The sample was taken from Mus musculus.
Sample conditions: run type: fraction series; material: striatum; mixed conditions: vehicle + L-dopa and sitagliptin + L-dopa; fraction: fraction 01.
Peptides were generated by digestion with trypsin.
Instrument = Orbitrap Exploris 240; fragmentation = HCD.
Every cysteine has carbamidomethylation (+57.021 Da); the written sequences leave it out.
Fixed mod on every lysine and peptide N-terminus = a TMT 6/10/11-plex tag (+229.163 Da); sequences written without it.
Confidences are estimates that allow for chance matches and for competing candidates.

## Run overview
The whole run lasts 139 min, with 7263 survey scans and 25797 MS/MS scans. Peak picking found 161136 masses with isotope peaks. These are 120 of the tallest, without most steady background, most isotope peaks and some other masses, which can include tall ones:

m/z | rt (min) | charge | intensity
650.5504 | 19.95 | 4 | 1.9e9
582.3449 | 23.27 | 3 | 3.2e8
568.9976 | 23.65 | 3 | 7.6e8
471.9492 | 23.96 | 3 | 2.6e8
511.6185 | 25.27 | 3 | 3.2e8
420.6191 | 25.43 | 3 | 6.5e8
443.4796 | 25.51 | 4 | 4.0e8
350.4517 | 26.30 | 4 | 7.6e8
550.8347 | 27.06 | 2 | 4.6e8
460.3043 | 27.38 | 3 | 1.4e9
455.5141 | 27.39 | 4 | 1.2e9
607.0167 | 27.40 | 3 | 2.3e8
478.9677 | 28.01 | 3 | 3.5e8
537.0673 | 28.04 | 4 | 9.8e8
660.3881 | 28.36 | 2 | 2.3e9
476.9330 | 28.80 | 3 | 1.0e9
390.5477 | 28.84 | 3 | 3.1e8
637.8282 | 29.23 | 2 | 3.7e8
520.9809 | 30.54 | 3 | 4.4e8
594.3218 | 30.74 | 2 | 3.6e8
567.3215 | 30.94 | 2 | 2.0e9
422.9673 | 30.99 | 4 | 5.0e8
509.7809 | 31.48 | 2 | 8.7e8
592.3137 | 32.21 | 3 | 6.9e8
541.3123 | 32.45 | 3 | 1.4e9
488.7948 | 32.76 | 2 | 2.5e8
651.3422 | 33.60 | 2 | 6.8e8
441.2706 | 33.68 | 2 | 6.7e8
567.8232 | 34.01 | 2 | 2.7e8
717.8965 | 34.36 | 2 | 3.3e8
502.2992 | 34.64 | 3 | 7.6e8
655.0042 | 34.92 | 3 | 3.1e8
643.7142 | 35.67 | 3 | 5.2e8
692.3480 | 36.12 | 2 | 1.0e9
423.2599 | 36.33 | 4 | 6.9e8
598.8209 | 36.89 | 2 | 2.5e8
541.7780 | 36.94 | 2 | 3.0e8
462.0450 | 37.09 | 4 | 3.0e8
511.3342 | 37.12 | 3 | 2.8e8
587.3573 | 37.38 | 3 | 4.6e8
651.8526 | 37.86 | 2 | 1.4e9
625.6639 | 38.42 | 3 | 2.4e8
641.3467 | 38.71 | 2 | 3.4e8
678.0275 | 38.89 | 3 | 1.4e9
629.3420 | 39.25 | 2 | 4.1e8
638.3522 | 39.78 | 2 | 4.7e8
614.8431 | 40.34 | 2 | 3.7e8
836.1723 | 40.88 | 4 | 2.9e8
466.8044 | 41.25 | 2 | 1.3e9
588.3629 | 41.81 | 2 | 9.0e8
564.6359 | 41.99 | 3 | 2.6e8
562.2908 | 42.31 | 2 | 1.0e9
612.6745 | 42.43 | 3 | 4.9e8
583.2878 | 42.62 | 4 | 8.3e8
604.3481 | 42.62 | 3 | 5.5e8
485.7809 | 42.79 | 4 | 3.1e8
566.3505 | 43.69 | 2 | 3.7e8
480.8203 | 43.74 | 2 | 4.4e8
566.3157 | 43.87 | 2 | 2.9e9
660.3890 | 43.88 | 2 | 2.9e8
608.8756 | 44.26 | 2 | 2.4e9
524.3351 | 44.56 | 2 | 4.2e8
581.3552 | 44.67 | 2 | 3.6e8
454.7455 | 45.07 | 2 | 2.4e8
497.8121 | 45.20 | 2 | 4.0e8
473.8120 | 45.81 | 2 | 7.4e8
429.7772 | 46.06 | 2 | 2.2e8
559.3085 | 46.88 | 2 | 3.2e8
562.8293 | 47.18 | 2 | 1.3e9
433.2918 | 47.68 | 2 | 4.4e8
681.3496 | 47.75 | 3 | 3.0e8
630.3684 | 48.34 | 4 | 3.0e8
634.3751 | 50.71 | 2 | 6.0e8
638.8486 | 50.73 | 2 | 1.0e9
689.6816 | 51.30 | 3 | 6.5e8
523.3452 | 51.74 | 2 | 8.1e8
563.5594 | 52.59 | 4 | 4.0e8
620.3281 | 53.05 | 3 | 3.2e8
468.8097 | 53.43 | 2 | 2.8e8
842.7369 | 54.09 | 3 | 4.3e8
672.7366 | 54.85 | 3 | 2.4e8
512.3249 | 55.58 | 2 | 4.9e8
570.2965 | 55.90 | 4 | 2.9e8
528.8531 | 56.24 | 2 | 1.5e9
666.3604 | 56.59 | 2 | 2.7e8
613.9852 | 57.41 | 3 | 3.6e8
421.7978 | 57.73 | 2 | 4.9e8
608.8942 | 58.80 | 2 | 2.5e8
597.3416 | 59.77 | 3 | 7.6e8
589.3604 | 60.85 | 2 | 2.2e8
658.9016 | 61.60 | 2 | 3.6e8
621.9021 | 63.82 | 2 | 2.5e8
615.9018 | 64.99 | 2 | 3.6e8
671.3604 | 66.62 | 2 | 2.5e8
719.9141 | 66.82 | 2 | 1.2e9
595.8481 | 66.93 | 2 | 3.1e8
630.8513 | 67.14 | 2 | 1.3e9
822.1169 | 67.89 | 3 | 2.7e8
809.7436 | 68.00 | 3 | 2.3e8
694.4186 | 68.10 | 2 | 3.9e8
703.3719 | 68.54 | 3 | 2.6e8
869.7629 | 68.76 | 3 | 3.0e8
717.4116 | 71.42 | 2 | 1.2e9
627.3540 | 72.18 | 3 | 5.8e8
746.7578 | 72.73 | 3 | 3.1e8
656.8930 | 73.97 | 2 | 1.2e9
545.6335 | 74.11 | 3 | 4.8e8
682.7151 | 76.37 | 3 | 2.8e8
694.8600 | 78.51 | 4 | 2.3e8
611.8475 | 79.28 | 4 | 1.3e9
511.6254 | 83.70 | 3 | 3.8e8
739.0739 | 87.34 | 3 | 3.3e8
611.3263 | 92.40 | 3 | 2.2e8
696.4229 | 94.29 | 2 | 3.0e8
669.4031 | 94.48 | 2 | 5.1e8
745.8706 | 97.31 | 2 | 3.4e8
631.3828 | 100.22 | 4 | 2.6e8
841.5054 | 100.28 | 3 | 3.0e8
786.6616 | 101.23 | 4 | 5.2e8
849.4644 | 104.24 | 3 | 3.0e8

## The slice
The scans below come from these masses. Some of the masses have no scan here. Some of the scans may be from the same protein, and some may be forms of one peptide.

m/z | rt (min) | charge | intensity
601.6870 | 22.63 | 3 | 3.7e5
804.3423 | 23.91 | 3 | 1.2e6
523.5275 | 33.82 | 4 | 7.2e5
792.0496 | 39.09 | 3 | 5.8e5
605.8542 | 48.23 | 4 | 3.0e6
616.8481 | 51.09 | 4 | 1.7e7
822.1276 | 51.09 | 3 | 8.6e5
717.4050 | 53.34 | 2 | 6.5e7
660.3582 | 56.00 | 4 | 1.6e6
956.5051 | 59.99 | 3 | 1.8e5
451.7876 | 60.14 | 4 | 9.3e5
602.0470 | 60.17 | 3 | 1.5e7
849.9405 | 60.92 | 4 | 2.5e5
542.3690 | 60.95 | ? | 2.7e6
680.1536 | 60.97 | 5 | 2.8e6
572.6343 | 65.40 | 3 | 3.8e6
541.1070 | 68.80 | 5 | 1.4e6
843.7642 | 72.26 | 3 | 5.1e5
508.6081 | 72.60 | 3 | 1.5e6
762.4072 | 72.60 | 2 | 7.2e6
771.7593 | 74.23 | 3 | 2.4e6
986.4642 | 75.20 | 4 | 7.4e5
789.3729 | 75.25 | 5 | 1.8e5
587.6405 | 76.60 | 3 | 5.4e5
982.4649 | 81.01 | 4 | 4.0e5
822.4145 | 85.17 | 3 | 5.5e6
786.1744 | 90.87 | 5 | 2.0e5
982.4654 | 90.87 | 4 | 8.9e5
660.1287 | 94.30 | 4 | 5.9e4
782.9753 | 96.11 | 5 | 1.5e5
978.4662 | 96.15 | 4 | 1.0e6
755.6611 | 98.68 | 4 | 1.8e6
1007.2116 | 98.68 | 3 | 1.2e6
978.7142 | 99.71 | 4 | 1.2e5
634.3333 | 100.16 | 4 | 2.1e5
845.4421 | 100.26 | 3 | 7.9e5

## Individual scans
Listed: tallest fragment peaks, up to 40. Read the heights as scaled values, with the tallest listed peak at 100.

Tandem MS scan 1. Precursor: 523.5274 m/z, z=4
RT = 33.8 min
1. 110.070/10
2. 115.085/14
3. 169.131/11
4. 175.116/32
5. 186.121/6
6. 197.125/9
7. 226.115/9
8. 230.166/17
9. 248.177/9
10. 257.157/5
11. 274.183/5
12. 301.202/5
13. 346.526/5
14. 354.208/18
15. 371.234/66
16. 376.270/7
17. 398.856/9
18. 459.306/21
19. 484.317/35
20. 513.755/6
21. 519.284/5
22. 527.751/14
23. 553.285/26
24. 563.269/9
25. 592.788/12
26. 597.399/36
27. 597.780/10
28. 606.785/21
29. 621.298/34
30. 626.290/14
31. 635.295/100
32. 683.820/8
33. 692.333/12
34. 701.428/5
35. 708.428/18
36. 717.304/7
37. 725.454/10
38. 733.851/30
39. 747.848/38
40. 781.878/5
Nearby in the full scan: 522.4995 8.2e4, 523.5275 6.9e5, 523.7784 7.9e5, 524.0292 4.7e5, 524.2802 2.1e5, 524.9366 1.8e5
Match: AHDERSEASGPQLLPVR, very strong
Protein: NAD kinase 2, mitochondrial (Nadk2, Q8C5H8)
Fragment ions:
110.070,immonium H
169.131,int. PV-CO
175.116,y(1)
186.121,y(3)++
197.125,int. PV
226.115,int. PQ
230.166,whole tag
257.157,y(2)-NH3
274.183,y(2)
301.202,b(1)
354.208,y(3)-NH3
371.234,y(3)
484.317,y(4)
527.751,b(7)++
553.285,b(3)
563.269,b(8)++
597.399,y(5)
597.780,b(9)-H2O++
606.785,b(9)++
626.290,b(10)-H2O++
635.295,b(10)++
683.820,b(11)++
708.428,y(6)-NH3
725.454,y(6)
747.848,b(12)++

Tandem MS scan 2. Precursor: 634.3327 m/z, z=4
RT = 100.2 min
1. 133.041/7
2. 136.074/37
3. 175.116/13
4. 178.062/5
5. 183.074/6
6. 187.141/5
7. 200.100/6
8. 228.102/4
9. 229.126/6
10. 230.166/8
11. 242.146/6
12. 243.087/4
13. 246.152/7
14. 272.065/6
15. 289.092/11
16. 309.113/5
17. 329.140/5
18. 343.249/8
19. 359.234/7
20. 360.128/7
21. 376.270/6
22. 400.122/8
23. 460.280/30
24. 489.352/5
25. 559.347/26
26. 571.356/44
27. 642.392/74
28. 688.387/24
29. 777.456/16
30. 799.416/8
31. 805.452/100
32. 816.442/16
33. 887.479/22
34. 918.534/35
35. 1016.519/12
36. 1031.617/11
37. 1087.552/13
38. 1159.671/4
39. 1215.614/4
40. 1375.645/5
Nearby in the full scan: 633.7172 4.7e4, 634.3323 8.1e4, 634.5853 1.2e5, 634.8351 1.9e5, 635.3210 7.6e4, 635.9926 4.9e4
Match: LIDAYIIQCQAEAQEVTIAR, very strong
Protein: BRO1 domain-containing protein BROX (Brox, Q8K2Q7)
Fragment ions:
133.041,immonium C(cam)
136.074,immonium Y
175.116,y(1)
200.100,int. QA
229.126,y(2)-NH3
230.166,whole tag
242.146,int. IQ
246.152,y(2)
289.092,int. QC
329.140,int. QAE
343.249,b(1)
359.234,y(3)
360.128,int. CQA
460.280,y(4)
559.347,y(5)
571.356,b(3)
642.392,b(4)
688.387,y(6)
777.456,a(5)
799.416,y(7)-NH3
805.452,b(5)
816.442,y(7)
887.479,y(8)
918.534,b(6)
1016.519,y(9)
1031.617,b(7)
1087.552,y(10)
1159.671,b(8)
1215.614,y(11)
1375.645,y(12)

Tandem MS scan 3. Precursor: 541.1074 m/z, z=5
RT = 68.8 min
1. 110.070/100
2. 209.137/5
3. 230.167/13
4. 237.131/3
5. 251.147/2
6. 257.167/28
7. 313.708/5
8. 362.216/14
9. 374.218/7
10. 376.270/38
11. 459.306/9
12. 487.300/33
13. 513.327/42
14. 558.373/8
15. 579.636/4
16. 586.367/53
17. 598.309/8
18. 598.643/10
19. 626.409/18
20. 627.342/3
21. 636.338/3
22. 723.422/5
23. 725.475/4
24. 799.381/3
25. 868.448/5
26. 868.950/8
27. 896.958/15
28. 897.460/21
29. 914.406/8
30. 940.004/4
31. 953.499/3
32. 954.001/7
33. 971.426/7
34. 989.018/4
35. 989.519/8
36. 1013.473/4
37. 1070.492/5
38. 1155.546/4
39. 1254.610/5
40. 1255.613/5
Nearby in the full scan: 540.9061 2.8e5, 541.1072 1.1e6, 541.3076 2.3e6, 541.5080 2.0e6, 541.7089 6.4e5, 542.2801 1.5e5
Match: SGLVHVGDELREVN[Deamidated]GIAVLHK, strong
Protein: MAGUK p55 subfamily member 3 (Mpp3, O88910)
Fragment ions:
110.070,immonium H
209.137,int. VH-CO
230.167,whole tag
237.131,int. VH
251.147,int. LH
257.167,y(2)++
313.708,y(3)++
362.216,b(5)++
374.218,b(2)
376.270,y(1)
459.306,a(3)
487.300,b(3)
513.327,y(2)
558.373,a(4)
586.367,b(4)
598.309,b(15)+++
598.643,b(15)+++ isotope
626.409,y(3)
627.342,y(15)+++
723.422,b(5)
725.475,y(4)
868.448,b(14)++
868.950,b(14)++ isotope
896.958,b(15)++
897.460,b(15)++ isotope
953.499,b(16)++
989.018,b(17)++
989.519,b(17)++ isotope

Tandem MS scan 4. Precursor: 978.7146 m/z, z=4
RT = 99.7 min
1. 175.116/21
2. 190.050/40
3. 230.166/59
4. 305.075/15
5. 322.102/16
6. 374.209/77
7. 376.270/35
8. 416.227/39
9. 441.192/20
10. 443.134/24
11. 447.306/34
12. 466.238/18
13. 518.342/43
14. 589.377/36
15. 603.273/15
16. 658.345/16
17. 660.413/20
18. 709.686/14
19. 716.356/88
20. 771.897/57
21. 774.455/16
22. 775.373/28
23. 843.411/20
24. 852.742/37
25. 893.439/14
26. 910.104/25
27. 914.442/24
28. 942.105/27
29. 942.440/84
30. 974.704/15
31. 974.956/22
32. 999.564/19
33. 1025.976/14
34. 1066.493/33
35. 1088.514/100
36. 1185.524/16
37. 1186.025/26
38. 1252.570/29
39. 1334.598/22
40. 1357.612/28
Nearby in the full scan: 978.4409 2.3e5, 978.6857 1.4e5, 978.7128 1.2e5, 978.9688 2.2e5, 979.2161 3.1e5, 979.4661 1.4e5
Match: ADLMDRLQAALDNEAGGRPAMEPGN[Deamidated]GSLDLGGDAAGR, strong
Protein: Heterogeneous nuclear ribonucleoprotein U (Hnrnpu, Q8VEK3)
Fragment ions:
175.116,y(1)
230.166,whole tag
374.209,y(4)
416.227,b(2)
466.238,b(6)++
603.273,y(7)
709.686,b(18)+++
716.356,y(8)
771.897,b(12)++
775.373,b(5)
893.439,b(14)++
914.442,b(6)-NH3
942.105,b(25)+++
942.440,b(25)+++ isotope
1088.514,y(12)
1185.524,y(25)++
1186.025,y(25)++ isotope
1357.612,y(15)

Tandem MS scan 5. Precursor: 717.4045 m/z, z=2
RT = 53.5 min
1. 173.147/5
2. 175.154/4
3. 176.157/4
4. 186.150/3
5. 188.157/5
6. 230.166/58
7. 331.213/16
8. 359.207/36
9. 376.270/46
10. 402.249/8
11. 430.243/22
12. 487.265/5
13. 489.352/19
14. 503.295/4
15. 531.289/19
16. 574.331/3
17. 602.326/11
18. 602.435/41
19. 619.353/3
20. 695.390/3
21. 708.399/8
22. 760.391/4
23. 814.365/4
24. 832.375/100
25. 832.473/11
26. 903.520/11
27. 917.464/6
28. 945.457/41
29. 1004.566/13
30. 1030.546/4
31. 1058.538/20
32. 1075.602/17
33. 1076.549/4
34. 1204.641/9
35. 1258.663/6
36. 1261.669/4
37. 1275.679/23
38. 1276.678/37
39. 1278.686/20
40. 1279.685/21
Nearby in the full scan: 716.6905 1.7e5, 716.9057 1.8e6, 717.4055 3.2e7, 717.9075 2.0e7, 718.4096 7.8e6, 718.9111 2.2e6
Match: EATADDLIK, very strong
Protein: DNA damage-binding protein 1 (Ddb1, Q3U1J4)
Fragment ions:
230.166,whole tag
331.213,a(1)
359.207,b(1)
376.270,y(1)
402.249,a(2)
430.243,b(2)
489.352,y(2)
503.295,a(3)
531.289,b(3)
574.331,a(4)
602.326,b(4)
602.435,y(3)
708.399,p-H2O++
814.365,b(6)-H2O
832.375,b(6)
903.520,y(6)
917.464,a(7)
945.457,b(7)
1004.566,y(7)
1030.546,a(8)
1058.538,b(8)
1075.602,y(8)

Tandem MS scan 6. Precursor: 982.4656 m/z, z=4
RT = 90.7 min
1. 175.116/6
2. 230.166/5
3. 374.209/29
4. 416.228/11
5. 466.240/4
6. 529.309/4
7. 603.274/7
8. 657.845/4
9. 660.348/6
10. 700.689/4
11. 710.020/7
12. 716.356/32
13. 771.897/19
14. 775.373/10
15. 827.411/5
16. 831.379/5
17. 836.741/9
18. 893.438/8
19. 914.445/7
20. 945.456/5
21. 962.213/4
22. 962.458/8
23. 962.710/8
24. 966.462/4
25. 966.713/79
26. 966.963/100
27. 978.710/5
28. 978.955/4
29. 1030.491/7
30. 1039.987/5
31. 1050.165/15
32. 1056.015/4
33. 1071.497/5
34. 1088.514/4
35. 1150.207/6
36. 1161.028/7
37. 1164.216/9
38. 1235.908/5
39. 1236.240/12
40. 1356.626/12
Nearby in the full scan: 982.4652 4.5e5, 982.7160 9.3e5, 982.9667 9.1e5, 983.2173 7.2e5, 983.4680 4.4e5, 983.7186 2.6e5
Compared with scan 4, this peptide measures about 15.00 Da heavier. The peaks in common include scan 4's b(6)++, b(12)++, b(14)++, y(1), y(4), y(7), y(8) and y(12).
Match: ADLMDRLQAALDNEAGGRPAM[Oxidation]EPGNGSLDLGGDAAGR, strong
Protein: Heterogeneous nuclear ribonucleoprotein U (Hnrnpu, Q8VEK3)
Fragment ions:
175.116,y(1)
230.166,whole tag
374.209,y(4)
416.228,b(2)
466.240,b(6)++
529.309,b(3)
603.274,y(7)
657.845,b(10)++
660.348,b(4)
716.356,y(8)
771.897,b(12)++
775.373,b(5)
831.379,y(9)
893.438,b(14)++
914.445,b(6)-NH3
966.462,p-CH4SO++++
978.955,y(20)++
1088.514,y(12)
1356.626,y(15)

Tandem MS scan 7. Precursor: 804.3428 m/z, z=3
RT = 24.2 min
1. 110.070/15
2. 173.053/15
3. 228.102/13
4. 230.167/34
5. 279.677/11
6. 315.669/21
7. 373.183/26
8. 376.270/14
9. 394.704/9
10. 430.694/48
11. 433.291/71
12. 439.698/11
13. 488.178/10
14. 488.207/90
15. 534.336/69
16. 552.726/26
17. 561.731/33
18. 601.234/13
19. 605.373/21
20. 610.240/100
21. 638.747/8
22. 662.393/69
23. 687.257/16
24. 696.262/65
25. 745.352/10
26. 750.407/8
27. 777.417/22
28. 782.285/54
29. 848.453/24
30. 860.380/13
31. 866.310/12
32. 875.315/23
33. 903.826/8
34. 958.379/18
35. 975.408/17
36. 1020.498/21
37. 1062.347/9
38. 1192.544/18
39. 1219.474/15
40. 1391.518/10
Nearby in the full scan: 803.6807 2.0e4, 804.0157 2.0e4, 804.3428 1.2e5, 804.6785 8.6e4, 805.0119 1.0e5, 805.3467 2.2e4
Match: ERDDDDEDGDGDADGATGK, very strong
Protein: Methionine aminopeptidase 2 (Metap2, O08663)
Fragment ions:
173.053,int. DG
230.167,whole tag
315.669,b(3)++
373.183,b(4)++
376.270,y(1)
430.694,b(5)++
433.291,y(2)
488.207,b(6)++
534.336,y(3)
552.726,b(7)++
601.234,b(8)-H2O++
605.373,y(4)
610.240,b(8)++
638.747,b(9)++
662.393,y(5)
687.257,b(10)-H2O++
696.262,b(10)++
745.352,b(4)
777.417,y(6)
782.285,b(12)++
848.453,y(7)
860.380,b(5)
866.310,b(14)-H2O++
875.315,b(14)++
903.826,b(15)++
958.379,b(6)-NH3
975.408,b(6)
1020.498,y(9)
1192.544,y(11)
1219.474,b(8)
1391.518,b(10)

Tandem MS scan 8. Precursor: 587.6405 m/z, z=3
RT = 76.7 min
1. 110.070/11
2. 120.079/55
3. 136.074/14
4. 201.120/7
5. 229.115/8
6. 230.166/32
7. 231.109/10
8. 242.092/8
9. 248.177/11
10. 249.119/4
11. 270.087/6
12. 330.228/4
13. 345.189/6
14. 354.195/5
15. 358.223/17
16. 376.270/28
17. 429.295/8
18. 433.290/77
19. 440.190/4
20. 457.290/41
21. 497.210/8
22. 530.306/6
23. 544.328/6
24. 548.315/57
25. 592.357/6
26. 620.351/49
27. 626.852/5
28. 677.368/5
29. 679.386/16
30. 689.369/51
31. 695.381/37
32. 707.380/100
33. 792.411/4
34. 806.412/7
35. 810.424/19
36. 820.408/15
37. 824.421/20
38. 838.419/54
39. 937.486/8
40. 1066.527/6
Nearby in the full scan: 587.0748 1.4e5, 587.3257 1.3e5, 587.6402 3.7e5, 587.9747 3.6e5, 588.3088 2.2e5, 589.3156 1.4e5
Match: GAVYSMVEFN[Deamidated]GK, very strong
Protein: DNA damage-binding protein 1 (Ddb1, Q3U1J4)
Fragment ions:
120.079,immonium F
136.074,immonium Y
201.120,int. VE-CO
229.115,int. VE
230.166,whole tag
330.228,a(2)
358.223,b(2)
376.270,y(1)
429.295,a(3)
433.290,y(2)
457.290,b(3)
530.306,y(3)-H2O
548.315,y(3)
592.357,a(4)
620.351,b(4)
677.368,y(4)-H2O
679.386,a(5)
689.369,b(5)-H2O
695.381,y(4)
707.380,b(5)
806.412,y(5)-H2O
810.424,a(6)
820.408,b(6)-H2O
824.421,y(5)
838.419,b(6)
937.486,b(7)
1066.527,b(8)

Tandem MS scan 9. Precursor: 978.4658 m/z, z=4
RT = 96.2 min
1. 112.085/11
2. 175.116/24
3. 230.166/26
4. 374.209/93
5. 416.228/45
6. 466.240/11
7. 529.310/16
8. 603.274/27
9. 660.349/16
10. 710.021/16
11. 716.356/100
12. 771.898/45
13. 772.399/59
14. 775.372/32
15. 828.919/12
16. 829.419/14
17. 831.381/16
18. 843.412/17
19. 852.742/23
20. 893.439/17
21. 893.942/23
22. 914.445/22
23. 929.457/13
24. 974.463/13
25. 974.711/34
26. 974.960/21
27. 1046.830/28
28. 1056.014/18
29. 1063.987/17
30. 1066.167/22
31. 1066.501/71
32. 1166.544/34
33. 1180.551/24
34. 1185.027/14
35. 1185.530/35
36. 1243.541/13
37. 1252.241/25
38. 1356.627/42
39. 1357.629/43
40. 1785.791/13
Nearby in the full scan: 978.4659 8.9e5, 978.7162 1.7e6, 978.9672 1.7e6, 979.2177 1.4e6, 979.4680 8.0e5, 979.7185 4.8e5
Compared with scan 4, this peptide measures about 1.00 Da lighter. The peaks in common include scan 4's b(5), b(6)++, b(12)++, b(14)++, y(1), y(4), y(7) and y(8). Shifted by that mass, divided by the ion's charge: that scan's y(15) to 1356.627, y(25)++ to 1185.027.
Match: ADLMDRLQAALDNEAGGRPAMEPGNGSLDLGGDAAGR, strong
Protein: Heterogeneous nuclear ribonucleoprotein U (Hnrnpu, Q8VEK3)
Fragment ions:
112.085,immonium R-NH3
175.116,y(1)
230.166,whole tag
374.209,y(4)
416.228,b(2)
466.240,b(6)++
529.310,b(3)
603.274,y(7)
660.349,b(4)
716.356,y(8)
771.898,b(12)++
772.399,b(12)++ isotope
775.372,b(5)
828.919,b(13)++
829.419,b(13)++ isotope
831.381,y(9)
893.439,b(14)++
893.942,b(14)++ isotope
914.445,b(6)-NH3
1185.027,y(25)++
1185.530,y(13)-NH3
1356.627,y(15)
1357.629,y(15) isotope

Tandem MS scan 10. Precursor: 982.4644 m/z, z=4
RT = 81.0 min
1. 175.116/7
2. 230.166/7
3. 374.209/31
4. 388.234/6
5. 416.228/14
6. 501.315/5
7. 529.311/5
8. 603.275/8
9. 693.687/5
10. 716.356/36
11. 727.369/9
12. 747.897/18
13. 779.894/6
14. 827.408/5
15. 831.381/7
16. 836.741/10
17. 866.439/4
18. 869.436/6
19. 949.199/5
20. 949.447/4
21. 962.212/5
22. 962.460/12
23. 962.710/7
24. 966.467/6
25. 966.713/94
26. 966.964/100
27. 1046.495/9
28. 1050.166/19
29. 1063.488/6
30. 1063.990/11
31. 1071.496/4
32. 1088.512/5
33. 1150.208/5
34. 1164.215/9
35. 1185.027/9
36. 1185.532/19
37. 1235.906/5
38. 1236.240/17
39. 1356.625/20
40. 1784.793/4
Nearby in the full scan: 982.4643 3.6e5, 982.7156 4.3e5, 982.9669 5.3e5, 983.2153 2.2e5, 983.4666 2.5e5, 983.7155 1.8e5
The same precursor as scan 6, but 10 min earlier. A modification may sit on another residue here, which would move the fragments between the two sites. The peaks in common include scan 6's b(3), y(1), y(4), y(7), y(8), y(9), y(12) and y(15).
Match: ADLM[Oxidation]DRLQAALDNEAGGRPAMEPGNGSLDLGGDAAGR, strong
Protein: Heterogeneous nuclear ribonucleoprotein U (Hnrnpu, Q8VEK3)
Fragment ions:
175.116,y(1)
230.166,whole tag
374.209,y(4)
388.234,a(2)
416.228,b(2)
501.315,a(3)
529.311,b(3)
603.275,y(7)
716.356,y(8)
727.369,b(5)-CH4SO
779.894,b(12)++
831.381,y(9)
966.467,p-CH4SO++++
1063.488,y(23)++
1063.990,y(23)++ isotope
1071.496,y(12)-NH3
1088.512,y(12)
1185.027,y(25)++
1185.532,y(13)-NH3
1356.625,y(15)
1784.793,y(19)

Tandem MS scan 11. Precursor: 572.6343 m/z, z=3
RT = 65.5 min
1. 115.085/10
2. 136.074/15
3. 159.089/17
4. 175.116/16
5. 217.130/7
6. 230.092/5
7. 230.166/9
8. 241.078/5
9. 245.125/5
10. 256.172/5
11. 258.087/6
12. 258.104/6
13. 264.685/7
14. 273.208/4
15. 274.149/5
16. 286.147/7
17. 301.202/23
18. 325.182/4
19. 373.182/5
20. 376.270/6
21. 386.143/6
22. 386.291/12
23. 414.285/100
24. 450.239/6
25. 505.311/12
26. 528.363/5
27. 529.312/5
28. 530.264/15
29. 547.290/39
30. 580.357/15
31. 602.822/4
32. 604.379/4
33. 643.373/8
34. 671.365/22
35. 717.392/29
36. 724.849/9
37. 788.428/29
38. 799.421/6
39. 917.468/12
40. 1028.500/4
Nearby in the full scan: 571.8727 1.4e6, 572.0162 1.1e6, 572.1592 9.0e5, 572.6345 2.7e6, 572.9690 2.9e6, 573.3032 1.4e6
Match: AIPCQEAGLPFQR, very strong
Protein: MAGUK p55 subfamily member 3 (Mpp3, O88910)
Fragment ions:
175.116,y(1)
217.130,int. PF-CO
230.092,int. PC-CO
230.166,whole tag
245.125,int. PF
258.087,int. PC
258.104,int. QE
273.208,a(1)
274.149,y(4)++
286.147,y(2)-NH3
301.202,b(1)
373.182,int. PFQ
386.143,int. PCQ
386.291,a(2)
414.285,b(2)
450.239,y(3)
530.264,y(4)-NH3
547.290,y(4)
643.373,a(4)
671.365,b(4)
717.392,y(6)
788.428,y(7)
799.421,b(5)
917.468,y(8)
1028.500,y(9)-NH3

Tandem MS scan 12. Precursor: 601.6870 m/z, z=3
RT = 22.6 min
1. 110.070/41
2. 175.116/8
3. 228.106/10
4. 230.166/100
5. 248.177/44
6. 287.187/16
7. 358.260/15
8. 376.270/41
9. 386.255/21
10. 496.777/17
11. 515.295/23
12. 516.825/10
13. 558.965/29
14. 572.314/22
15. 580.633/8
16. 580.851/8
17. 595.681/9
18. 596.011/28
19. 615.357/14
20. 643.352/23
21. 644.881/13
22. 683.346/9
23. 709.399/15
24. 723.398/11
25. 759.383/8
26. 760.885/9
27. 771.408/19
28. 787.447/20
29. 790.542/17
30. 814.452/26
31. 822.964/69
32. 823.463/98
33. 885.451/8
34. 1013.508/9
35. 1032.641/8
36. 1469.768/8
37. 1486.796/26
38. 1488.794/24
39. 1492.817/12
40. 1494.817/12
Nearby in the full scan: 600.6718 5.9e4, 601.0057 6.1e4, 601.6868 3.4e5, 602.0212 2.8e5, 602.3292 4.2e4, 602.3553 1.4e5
Match: GVEGAQNQGKK, very strong
Protein: Ribosome-binding protein 1 (Rrbp1, Q99PL5)
Fragment ions:
230.166,whole tag
287.187,b(1)
358.260,a(2)
376.270,y(1)
386.255,b(2)
515.295,b(3)
516.825,y(5)++
572.314,b(4)
580.851,y(6)++
595.681,p-H2O+++
596.011,p-NH3+++
615.357,a(5)
643.352,b(5)
644.881,y(8)++
709.399,y(9)++
771.408,b(6)
790.542,y(3)
885.451,b(7)
1013.508,b(8)
1032.641,y(5)

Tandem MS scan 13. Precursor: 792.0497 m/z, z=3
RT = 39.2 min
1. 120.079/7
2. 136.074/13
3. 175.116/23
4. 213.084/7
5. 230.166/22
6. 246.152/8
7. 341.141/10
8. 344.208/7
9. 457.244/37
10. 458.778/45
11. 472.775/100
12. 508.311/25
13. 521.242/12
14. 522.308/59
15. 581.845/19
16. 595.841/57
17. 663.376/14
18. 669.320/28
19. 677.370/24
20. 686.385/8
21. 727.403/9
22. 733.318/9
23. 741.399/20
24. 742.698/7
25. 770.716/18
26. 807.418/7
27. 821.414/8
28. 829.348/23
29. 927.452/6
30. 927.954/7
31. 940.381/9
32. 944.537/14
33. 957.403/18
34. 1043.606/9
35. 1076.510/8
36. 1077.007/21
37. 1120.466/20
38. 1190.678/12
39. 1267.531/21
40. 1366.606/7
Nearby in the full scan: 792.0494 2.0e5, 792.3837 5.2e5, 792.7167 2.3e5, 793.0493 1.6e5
Match: NKNEVFYQCPDQM[Oxidation]AR, very strong
Protein: F-box only protein 3 (Fbxo3, Q9DC63)
Fragment ions:
120.079,immonium F
136.074,immonium Y
175.116,y(1)
213.084,int. PD
230.166,whole tag
246.152,y(2)
341.141,int. PDQ
344.208,b(1)
457.244,y(4)-CH4SO
472.775,b(4)++
521.242,y(4)
522.308,b(5)++
595.841,b(6)++
669.320,y(6)-CH4SO
677.370,b(7)++
733.318,y(6)
741.399,b(8)++
770.716,p-CH4SO+++
821.414,b(9)++
829.348,y(7)-CH4SO
927.452,b(11)++
927.954,b(11)++ isotope
944.537,b(4)
957.403,y(8)-CH4SO
1043.606,b(5)
1120.466,y(9)-CH4SO
1190.678,b(6)
1267.531,y(10)-CH4SO
1366.606,y(11)-CH4SO

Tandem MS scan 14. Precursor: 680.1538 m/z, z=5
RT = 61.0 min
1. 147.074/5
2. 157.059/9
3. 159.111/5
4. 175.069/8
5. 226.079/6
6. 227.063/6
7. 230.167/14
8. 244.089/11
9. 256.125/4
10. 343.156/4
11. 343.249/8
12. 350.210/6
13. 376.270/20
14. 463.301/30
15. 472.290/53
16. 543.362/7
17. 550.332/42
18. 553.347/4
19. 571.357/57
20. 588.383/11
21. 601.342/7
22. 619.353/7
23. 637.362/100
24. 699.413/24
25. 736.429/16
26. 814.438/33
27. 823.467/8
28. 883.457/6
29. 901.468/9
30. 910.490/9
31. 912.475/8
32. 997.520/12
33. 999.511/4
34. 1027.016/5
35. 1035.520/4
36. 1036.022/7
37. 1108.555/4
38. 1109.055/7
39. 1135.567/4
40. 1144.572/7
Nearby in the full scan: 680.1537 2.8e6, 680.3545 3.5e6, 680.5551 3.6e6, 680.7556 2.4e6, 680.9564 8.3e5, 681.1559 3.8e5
Match: IEVQDSSGGTTALRPSASTQALSSSVSSSK, very strong
Protein: DNA damage-binding protein 1 (Ddb1, Q3U1J4)
Fragment ions:
147.074,int. SS-CO
157.059,int. SS-H2O
175.069,int. SS
230.167,whole tag
244.089,int. QD
256.125,int. PSA
343.156,int. VQD
343.249,b(1)
376.270,y(1)
463.301,y(2)
472.290,b(2)
543.362,a(3)
550.332,y(3)
553.347,b(3)-H2O
571.357,b(3)
619.353,y(4)-H2O
637.362,y(4)
699.413,b(4)
736.429,y(5)
814.438,b(5)
823.467,y(6)
883.457,b(6)-H2O
901.468,b(6)
910.490,y(7)
997.520,y(8)
1035.520,b(19)-H2O++
1036.022,b(19)-NH3++
1108.555,b(20)++
1109.055,b(20)++ isotope
1135.567,b(21)-NH3++

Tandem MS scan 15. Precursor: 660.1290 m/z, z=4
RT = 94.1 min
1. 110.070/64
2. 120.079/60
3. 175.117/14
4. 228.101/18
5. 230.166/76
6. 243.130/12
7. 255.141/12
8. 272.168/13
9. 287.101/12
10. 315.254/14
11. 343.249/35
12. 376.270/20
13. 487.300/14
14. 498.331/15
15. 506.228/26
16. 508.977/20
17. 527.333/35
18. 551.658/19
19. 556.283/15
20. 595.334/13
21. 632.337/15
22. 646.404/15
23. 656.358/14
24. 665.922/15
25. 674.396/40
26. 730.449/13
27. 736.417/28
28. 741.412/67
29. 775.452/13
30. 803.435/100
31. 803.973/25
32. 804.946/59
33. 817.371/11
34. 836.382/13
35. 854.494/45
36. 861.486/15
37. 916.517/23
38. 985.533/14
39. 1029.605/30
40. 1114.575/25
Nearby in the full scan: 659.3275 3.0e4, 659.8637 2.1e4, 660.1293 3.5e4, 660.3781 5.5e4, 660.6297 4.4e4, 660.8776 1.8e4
Match: LPSFELLHKEMLGGEIIPR, very strong
Protein: DNA damage-binding protein 1 (Ddb1, Q3U1J4)
Fragment ions:
110.070,immonium H
120.079,immonium F
175.117,y(1)
230.166,whole tag
243.130,int. EL
255.141,y(2)-NH3
272.168,y(2)
315.254,a(1)
343.249,b(1)
487.300,int. KE
498.331,y(4)
527.333,b(3)
551.658,b(10)+++
595.334,b(11)+++
646.404,a(4)
674.396,b(4)
736.417,y(11)++
741.412,y(7)
803.435,b(5)
804.946,y(12)++
854.494,y(8)
861.486,y(13)++
916.517,b(6)
985.533,y(9)
1029.605,b(7)
1114.575,y(10)

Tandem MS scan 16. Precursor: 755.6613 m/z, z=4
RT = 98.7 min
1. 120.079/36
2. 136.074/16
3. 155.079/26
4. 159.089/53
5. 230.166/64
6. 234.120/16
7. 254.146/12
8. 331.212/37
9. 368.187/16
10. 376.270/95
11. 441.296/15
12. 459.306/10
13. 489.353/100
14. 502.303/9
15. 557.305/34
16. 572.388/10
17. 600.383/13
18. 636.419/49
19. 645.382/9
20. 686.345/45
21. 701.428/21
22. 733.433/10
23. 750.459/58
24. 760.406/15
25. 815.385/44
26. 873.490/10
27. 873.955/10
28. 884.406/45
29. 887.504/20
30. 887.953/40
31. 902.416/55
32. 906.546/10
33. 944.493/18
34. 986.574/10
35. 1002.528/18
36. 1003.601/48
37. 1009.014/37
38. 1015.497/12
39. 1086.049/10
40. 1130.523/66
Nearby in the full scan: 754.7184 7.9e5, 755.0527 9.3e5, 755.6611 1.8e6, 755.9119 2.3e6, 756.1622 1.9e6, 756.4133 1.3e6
Match: TPEEESIDWTKIEPGVNFLK, very strong
Protein: Vesicular integral-membrane protein VIP36 (Lman2, Q9DBH5)
Fragment ions:
120.079,immonium F
155.079,int. PG
159.089,immonium W
230.166,whole tag
254.146,int. PGV
331.212,b(1)
368.187,int. PGVN
376.270,y(1)
441.296,int. TK-H2O
459.306,int. TK
489.353,y(2)
502.303,y(7)++
557.305,b(3)
572.388,int. TKI
600.383,int. KIE
636.419,y(3)
645.382,int. WTK
686.345,b(4)
701.428,int. TKIE
733.433,y(4)-NH3
750.459,y(4)
760.406,int. DWTK
815.385,b(5)
884.406,b(6)-H2O
887.953,b(11)++
902.416,b(6)
906.546,y(6)
944.493,b(12)++
986.574,y(7)-NH3
1003.601,y(7)
1009.014,b(13)++
1015.497,b(7)
1086.049,b(15)++
1130.523,b(8)

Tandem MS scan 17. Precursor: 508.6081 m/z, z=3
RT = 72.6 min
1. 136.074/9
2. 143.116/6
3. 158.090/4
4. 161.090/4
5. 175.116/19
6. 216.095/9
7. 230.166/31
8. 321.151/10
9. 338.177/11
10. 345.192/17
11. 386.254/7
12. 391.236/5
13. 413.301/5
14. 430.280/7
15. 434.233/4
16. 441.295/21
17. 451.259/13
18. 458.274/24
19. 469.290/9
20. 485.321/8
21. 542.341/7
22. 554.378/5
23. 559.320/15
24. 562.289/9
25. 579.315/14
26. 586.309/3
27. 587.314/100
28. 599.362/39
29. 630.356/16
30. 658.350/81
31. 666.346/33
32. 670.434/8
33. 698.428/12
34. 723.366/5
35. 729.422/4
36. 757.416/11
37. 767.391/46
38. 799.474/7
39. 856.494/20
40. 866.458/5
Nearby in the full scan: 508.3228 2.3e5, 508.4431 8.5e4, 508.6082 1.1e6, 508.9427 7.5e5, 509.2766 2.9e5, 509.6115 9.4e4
Match: DLEAVTSQLYR, very strong
Protein: Coiled-coil domain-containing protein 167 (Ccdc167, Q9D162)
Fragment ions:
136.074,immonium Y
158.090,y(1)-NH3
175.116,y(1)
216.095,int. SQ
230.166,whole tag
321.151,y(2)-NH3
338.177,y(2)
345.192,b(1)
430.280,a(2)
434.233,y(3)-NH3
451.259,y(3)
458.274,b(2)
559.320,a(3)
562.289,y(4)-NH3
579.315,y(4)
587.314,b(3)
630.356,a(4)
658.350,b(4)
666.346,y(5)
729.422,a(5)
757.416,b(5)
767.391,y(6)
866.458,y(7)

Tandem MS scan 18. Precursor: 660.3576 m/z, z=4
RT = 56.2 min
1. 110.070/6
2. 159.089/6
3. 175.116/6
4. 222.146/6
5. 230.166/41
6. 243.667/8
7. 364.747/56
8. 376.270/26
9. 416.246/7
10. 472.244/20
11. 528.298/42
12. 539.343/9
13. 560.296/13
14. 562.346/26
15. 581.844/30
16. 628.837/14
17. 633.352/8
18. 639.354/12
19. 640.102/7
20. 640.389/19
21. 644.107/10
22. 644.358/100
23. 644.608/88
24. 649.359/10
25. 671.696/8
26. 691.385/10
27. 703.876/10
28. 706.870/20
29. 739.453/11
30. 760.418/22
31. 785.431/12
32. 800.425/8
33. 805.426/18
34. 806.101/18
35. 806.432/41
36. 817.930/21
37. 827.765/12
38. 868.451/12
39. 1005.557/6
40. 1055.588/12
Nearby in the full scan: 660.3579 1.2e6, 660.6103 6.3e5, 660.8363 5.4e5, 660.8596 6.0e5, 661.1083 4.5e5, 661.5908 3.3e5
Match: GRLTVM[Oxidation]TDLEDKNEWK, very strong
Protein: Vesicular integral-membrane protein VIP36 (Lman2, Q9DBH5)
Fragment ions:
159.089,immonium W
222.146,b(2)++
230.166,whole tag
376.270,y(1)
539.343,b(3)-NH3
560.296,b(8)++
562.346,y(2)
581.844,y(5)++
639.354,y(6)++
640.389,b(4)-NH3
644.358,p-CH4SO++++
644.608,p-CH4SO++++ isotope
691.385,y(3)
703.876,y(7)++
739.453,b(5)-NH3
760.418,y(8)++
805.426,y(4)
817.930,y(9)++
868.451,y(10)++
1055.588,b(8)-CH4SO

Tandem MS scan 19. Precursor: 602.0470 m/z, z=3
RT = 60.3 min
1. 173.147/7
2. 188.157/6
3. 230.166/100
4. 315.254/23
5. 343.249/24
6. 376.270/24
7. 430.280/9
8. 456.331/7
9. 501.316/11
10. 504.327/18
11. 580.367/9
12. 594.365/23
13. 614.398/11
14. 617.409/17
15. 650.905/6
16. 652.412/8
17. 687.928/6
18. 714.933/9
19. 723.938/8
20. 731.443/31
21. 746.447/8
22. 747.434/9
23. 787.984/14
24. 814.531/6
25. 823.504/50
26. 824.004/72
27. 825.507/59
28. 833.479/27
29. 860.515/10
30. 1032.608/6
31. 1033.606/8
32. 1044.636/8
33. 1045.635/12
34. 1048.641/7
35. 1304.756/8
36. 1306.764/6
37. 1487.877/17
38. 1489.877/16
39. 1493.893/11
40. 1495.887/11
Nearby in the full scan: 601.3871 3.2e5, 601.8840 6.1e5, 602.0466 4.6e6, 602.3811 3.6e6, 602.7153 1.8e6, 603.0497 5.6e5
Match: ISALKSEIQK, very strong
Protein: Active breakpoint cluster region-related protein (Abr, Q5SSL4)
Fragment ions:
230.166,whole tag
315.254,a(1)
343.249,b(1)
376.270,y(1)
430.280,b(2)
501.316,b(3)
504.327,y(2)
594.365,b(7)++
614.398,b(4)
617.409,y(3)
650.905,b(8)++
652.412,y(7)++
687.928,y(8)++
714.933,b(9)++
731.443,y(9)++
746.447,y(4)
833.479,y(5)

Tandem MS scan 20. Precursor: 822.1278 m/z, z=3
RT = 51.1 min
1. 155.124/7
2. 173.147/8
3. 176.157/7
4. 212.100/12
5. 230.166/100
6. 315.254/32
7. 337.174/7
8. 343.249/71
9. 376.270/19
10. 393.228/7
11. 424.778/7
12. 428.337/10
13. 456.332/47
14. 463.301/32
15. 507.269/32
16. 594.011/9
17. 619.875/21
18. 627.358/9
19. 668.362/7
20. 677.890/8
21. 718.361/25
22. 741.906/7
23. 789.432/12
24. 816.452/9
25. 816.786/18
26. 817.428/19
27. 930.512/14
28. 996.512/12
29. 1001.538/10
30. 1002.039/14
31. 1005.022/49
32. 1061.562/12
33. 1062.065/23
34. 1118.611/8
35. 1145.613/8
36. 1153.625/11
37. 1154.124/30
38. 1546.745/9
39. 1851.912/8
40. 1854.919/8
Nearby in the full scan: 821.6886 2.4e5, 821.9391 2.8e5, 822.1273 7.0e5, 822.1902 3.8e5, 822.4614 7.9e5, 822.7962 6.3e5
Match: IIPATQEEDRFKDSK, strong
Protein: MAGUK p55 subfamily member 3 (Mpp3, O88910)
Fragment ions:
230.166,whole tag
315.254,a(1)
343.249,b(1)
376.270,y(1)
428.337,a(2)
456.332,b(2)
463.301,y(2)
619.875,y(6)++
741.906,y(8)++
816.452,p-NH3+++
816.786,p-NH3+++ isotope
996.512,y(13)-NH3++
1001.538,b(13)++
1002.039,b(13)++ isotope
1005.022,y(13)++
1061.562,y(14)++
1062.065,y(14)++ isotope

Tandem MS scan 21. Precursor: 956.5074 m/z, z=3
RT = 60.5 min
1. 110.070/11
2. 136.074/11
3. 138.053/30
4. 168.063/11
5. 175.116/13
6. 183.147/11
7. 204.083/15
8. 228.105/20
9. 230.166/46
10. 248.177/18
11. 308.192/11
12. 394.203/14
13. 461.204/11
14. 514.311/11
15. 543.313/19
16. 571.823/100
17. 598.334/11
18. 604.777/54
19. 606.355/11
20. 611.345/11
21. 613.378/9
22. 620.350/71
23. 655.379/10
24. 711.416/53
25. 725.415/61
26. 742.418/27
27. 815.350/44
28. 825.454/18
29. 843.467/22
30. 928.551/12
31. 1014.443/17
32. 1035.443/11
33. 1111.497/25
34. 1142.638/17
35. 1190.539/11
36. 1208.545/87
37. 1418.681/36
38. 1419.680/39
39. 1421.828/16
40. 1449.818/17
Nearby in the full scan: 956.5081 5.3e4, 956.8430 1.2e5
Match: GPKGEGTGPPLPLPPAQPGAEGGGDR, strong
Protein: ATPase family AAA domain-containing protein 3A (Atad3a, Q925I1)
Fragment ions:
175.116,y(1)
230.166,whole tag
308.192,int. PPL
394.203,int. PPAQ
461.204,y(5)
543.313,b(7)++
571.823,b(8)++
604.777,y(13)++
611.345,b(9)-H2O++
620.350,b(9)++
725.415,b(11)++
815.350,y(9)
1014.443,y(11)
1111.497,y(12)
1142.638,b(8)
1190.539,y(13)-H2O
1208.545,y(13)
1418.681,y(15)
1419.680,y(15) isotope
1421.828,a(11)
1449.818,b(11)

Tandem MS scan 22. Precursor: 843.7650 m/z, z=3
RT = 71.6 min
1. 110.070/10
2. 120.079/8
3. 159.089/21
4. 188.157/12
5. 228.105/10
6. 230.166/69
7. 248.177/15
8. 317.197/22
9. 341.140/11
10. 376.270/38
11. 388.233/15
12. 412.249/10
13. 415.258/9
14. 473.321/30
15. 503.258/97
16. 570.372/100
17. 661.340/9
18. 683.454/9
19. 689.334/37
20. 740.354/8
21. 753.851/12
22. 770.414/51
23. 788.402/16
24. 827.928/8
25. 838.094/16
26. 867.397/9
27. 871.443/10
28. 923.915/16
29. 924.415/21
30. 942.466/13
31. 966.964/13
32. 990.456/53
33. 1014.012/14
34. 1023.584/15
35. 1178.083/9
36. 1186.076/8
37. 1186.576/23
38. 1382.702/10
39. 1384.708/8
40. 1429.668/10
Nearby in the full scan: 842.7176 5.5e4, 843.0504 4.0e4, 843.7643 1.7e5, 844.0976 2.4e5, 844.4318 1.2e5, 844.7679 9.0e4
Match: SADWVSDWSSRPENIPPK, very strong
Protein: BCL2/adenovirus E1B 19 kDa protein-interacting protein 3-like (Bnip3l, Q9Z2F7)
Fragment ions:
159.089,immonium W
230.166,whole tag
317.197,b(1)
341.140,int. PEN
376.270,y(1)
388.233,b(2)
473.321,y(2)
503.258,b(3)
570.372,y(3)
661.340,a(4)
683.454,y(4)
689.334,b(4)
753.851,b(11)++
770.414,y(11)++
788.402,b(5)
827.928,y(12)++
838.094,p-NH3+++
871.443,y(13)++
923.915,b(14)++
924.415,b(14)++ isotope
990.456,b(7)
1014.012,y(15)++
1023.584,y(7)

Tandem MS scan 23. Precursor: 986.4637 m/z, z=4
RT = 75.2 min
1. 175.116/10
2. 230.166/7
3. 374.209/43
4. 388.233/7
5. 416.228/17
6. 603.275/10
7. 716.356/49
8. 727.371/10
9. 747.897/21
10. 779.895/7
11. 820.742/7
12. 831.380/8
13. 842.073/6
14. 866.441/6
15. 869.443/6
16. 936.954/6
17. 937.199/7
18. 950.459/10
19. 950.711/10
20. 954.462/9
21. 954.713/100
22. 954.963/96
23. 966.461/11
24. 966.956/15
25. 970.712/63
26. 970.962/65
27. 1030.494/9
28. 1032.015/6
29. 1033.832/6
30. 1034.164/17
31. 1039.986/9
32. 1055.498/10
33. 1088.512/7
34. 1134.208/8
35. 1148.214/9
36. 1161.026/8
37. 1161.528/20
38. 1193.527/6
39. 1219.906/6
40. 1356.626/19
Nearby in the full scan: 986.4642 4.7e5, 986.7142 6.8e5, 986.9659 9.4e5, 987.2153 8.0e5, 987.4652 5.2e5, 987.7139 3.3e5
Compared with scan 6, this peptide measures about 15.99 Da heavier. The peaks in common include scan 6's b(2), y(1), y(4), y(7), y(8), y(9), y(12) and y(15). Moved by the same mass, divided by the ion's charge: scan 6's b(12)++ to 779.895.
Match: ADLM[Oxidation]DRLQAALDNEAGGRPAM[Oxidation]EPGNGSLDLGGDAAGR, strong
Protein: Heterogeneous nuclear ribonucleoprotein U (Hnrnpu, Q8VEK3)
Fragment ions:
175.116,y(1)
230.166,whole tag
374.209,y(4)
388.233,a(2)
416.228,b(2)
603.275,y(7)
716.356,y(8)
727.371,b(5)-CH4SO
779.895,b(12)++
831.380,y(9)
936.954,b(15)++
1088.512,y(12)
1356.626,y(15)

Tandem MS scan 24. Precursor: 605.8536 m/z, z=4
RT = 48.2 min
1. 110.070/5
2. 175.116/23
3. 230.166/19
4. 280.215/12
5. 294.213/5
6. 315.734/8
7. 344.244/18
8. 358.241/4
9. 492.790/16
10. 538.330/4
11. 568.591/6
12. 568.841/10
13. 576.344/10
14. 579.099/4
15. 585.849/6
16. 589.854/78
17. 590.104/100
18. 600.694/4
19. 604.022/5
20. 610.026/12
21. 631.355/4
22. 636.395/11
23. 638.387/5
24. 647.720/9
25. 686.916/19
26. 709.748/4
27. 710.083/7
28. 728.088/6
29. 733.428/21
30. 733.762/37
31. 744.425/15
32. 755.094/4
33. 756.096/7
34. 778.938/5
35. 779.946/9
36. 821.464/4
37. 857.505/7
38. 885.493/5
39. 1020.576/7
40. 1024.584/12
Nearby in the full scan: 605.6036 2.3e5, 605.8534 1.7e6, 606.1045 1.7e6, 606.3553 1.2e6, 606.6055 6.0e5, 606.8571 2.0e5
Match: KQM[Oxidation]ADTGKLNTLLQR, very strong
Protein: Heterogeneous nuclear ribonucleoprotein U (Hnrnpu, Q8VEK3)
Fragment ions:
175.116,y(1)
230.166,whole tag
294.213,b(1)++
358.241,b(2)++
589.854,p-CH4SO++++
590.104,p-CH4SO++++ isotope
631.355,b(11)+++
636.395,y(9)++
686.916,y(10)++
744.425,y(6)
779.946,y(12)++
857.505,y(7)

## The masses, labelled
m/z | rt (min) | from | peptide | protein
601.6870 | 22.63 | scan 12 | GVEGAQNQGKK | Rrbp1
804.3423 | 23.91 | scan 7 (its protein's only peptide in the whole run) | ERDDDDEDGDGDADGATGK | Metap2 (rests on one peptide)
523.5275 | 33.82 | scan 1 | AHDERSEASGPQLLPVR | Nadk2
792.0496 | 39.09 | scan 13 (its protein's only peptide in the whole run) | NKNEVFYQCPDQM[Oxidation]AR | Fbxo3 (rests on one peptide)
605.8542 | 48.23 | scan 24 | KQM[Oxidation]ADTGKLNTLLQR | Hnrnpu
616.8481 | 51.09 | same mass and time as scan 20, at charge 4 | IIPATQEEDRFKDSK | Mpp3
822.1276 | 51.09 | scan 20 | IIPATQEEDRFKDSK | Mpp3
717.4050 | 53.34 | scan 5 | EATADDLIK | Ddb1
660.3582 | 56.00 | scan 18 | GRLTVM[Oxidation]TDLEDKNEWK | Lman2
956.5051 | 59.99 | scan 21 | GPKGEGTGPPLPLPPAQPGAEGGGDR | Atad3a
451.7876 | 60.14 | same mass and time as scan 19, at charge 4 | ISALKSEIQK | Abr
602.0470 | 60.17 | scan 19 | ISALKSEIQK | Abr
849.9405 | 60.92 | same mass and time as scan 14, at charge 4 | IEVQDSSGGTTALRPSASTQALSSSVSSSK | Ddb1
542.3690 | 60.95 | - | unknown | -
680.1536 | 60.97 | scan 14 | IEVQDSSGGTTALRPSASTQALSSSVSSSK | Ddb1
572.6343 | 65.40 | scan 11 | AIPCQEAGLPFQR | Mpp3
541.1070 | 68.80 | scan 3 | SGLVHVGDELREVN[Deamidated]GIAVLHK | Mpp3
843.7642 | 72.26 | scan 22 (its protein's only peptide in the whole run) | SADWVSDWSSRPENIPPK | Bnip3l (rests on one peptide)
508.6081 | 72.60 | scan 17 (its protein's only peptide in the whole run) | DLEAVTSQLYR | Ccdc167 (rests on one peptide)
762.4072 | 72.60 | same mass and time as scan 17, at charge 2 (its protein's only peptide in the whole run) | DLEAVTSQLYR | Ccdc167 (rests on one peptide)
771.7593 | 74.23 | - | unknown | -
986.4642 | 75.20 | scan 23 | ADLM[Oxidation]DRLQAALDNEAGGRPAM[Oxidation]EPGNGSLDLGGDAAGR | Hnrnpu
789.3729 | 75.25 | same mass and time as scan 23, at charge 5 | ADLM[Oxidation]DRLQAALDNEAGGRPAM[Oxidation]EPGNGSLDLGGDAAGR | Hnrnpu
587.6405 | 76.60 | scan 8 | GAVYSMVEFN[Deamidated]GK | Ddb1
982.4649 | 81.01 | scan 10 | ADLM[Oxidation]DRLQAALDNEAGGRPAMEPGNGSLDLGGDAAGR | Hnrnpu
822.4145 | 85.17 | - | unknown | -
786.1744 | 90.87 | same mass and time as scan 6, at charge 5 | ADLMDRLQAALDNEAGGRPAM[Oxidation]EPGNGSLDLGGDAAGR | Hnrnpu
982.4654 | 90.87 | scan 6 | ADLMDRLQAALDNEAGGRPAM[Oxidation]EPGNGSLDLGGDAAGR | Hnrnpu
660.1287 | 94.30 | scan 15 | LPSFELLHKEMLGGEIIPR | Ddb1
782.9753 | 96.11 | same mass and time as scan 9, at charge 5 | ADLMDRLQAALDNEAGGRPAMEPGNGSLDLGGDAAGR | Hnrnpu
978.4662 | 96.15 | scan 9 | ADLMDRLQAALDNEAGGRPAMEPGNGSLDLGGDAAGR | Hnrnpu
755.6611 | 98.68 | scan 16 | TPEEESIDWTKIEPGVNFLK | Lman2
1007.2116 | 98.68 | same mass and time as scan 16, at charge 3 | TPEEESIDWTKIEPGVNFLK | Lman2
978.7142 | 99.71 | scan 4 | ADLMDRLQAALDNEAGGRPAMEPGN[Deamidated]GSLDLGGDAAGR | Hnrnpu
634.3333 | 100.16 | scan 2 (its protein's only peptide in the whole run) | LIDAYIIQCQAEAQEVTIAR | Brox (rests on one peptide)
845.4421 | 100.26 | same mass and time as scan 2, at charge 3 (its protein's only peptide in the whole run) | LIDAYIIQCQAEAQEVTIAR | Brox (rests on one peptide)

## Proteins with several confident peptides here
- Scans 3, 11 and 20: 3 peptides of MAGUK p55 subfamily member 3 (Mpp3, O88910). These scans cover residues 174-194, 214-228 and 244-256 of its 568 residues.
- Scans 4, 6, 9, 10, 23 and 24: 2 peptides of Heterogeneous nuclear ribonucleoprotein U (Hnrnpu, Q8VEK3). These scans cover residues 32-68 and 520-534 of its 800 residues.
- Scans 5, 8, 14 and 15: 4 peptides of DNA damage-binding protein 1 (Ddb1, Q3U1J4). These scans cover residues 571-589, 740-769, 868-879 and 1123-1131 of its 1140 residues.
- Scans 16 and 18: 2 peptides of Vesicular integral-membrane protein VIP36 (Lman2, Q9DBH5). These scans cover residues 224-239 and 283-302 of its 358 residues.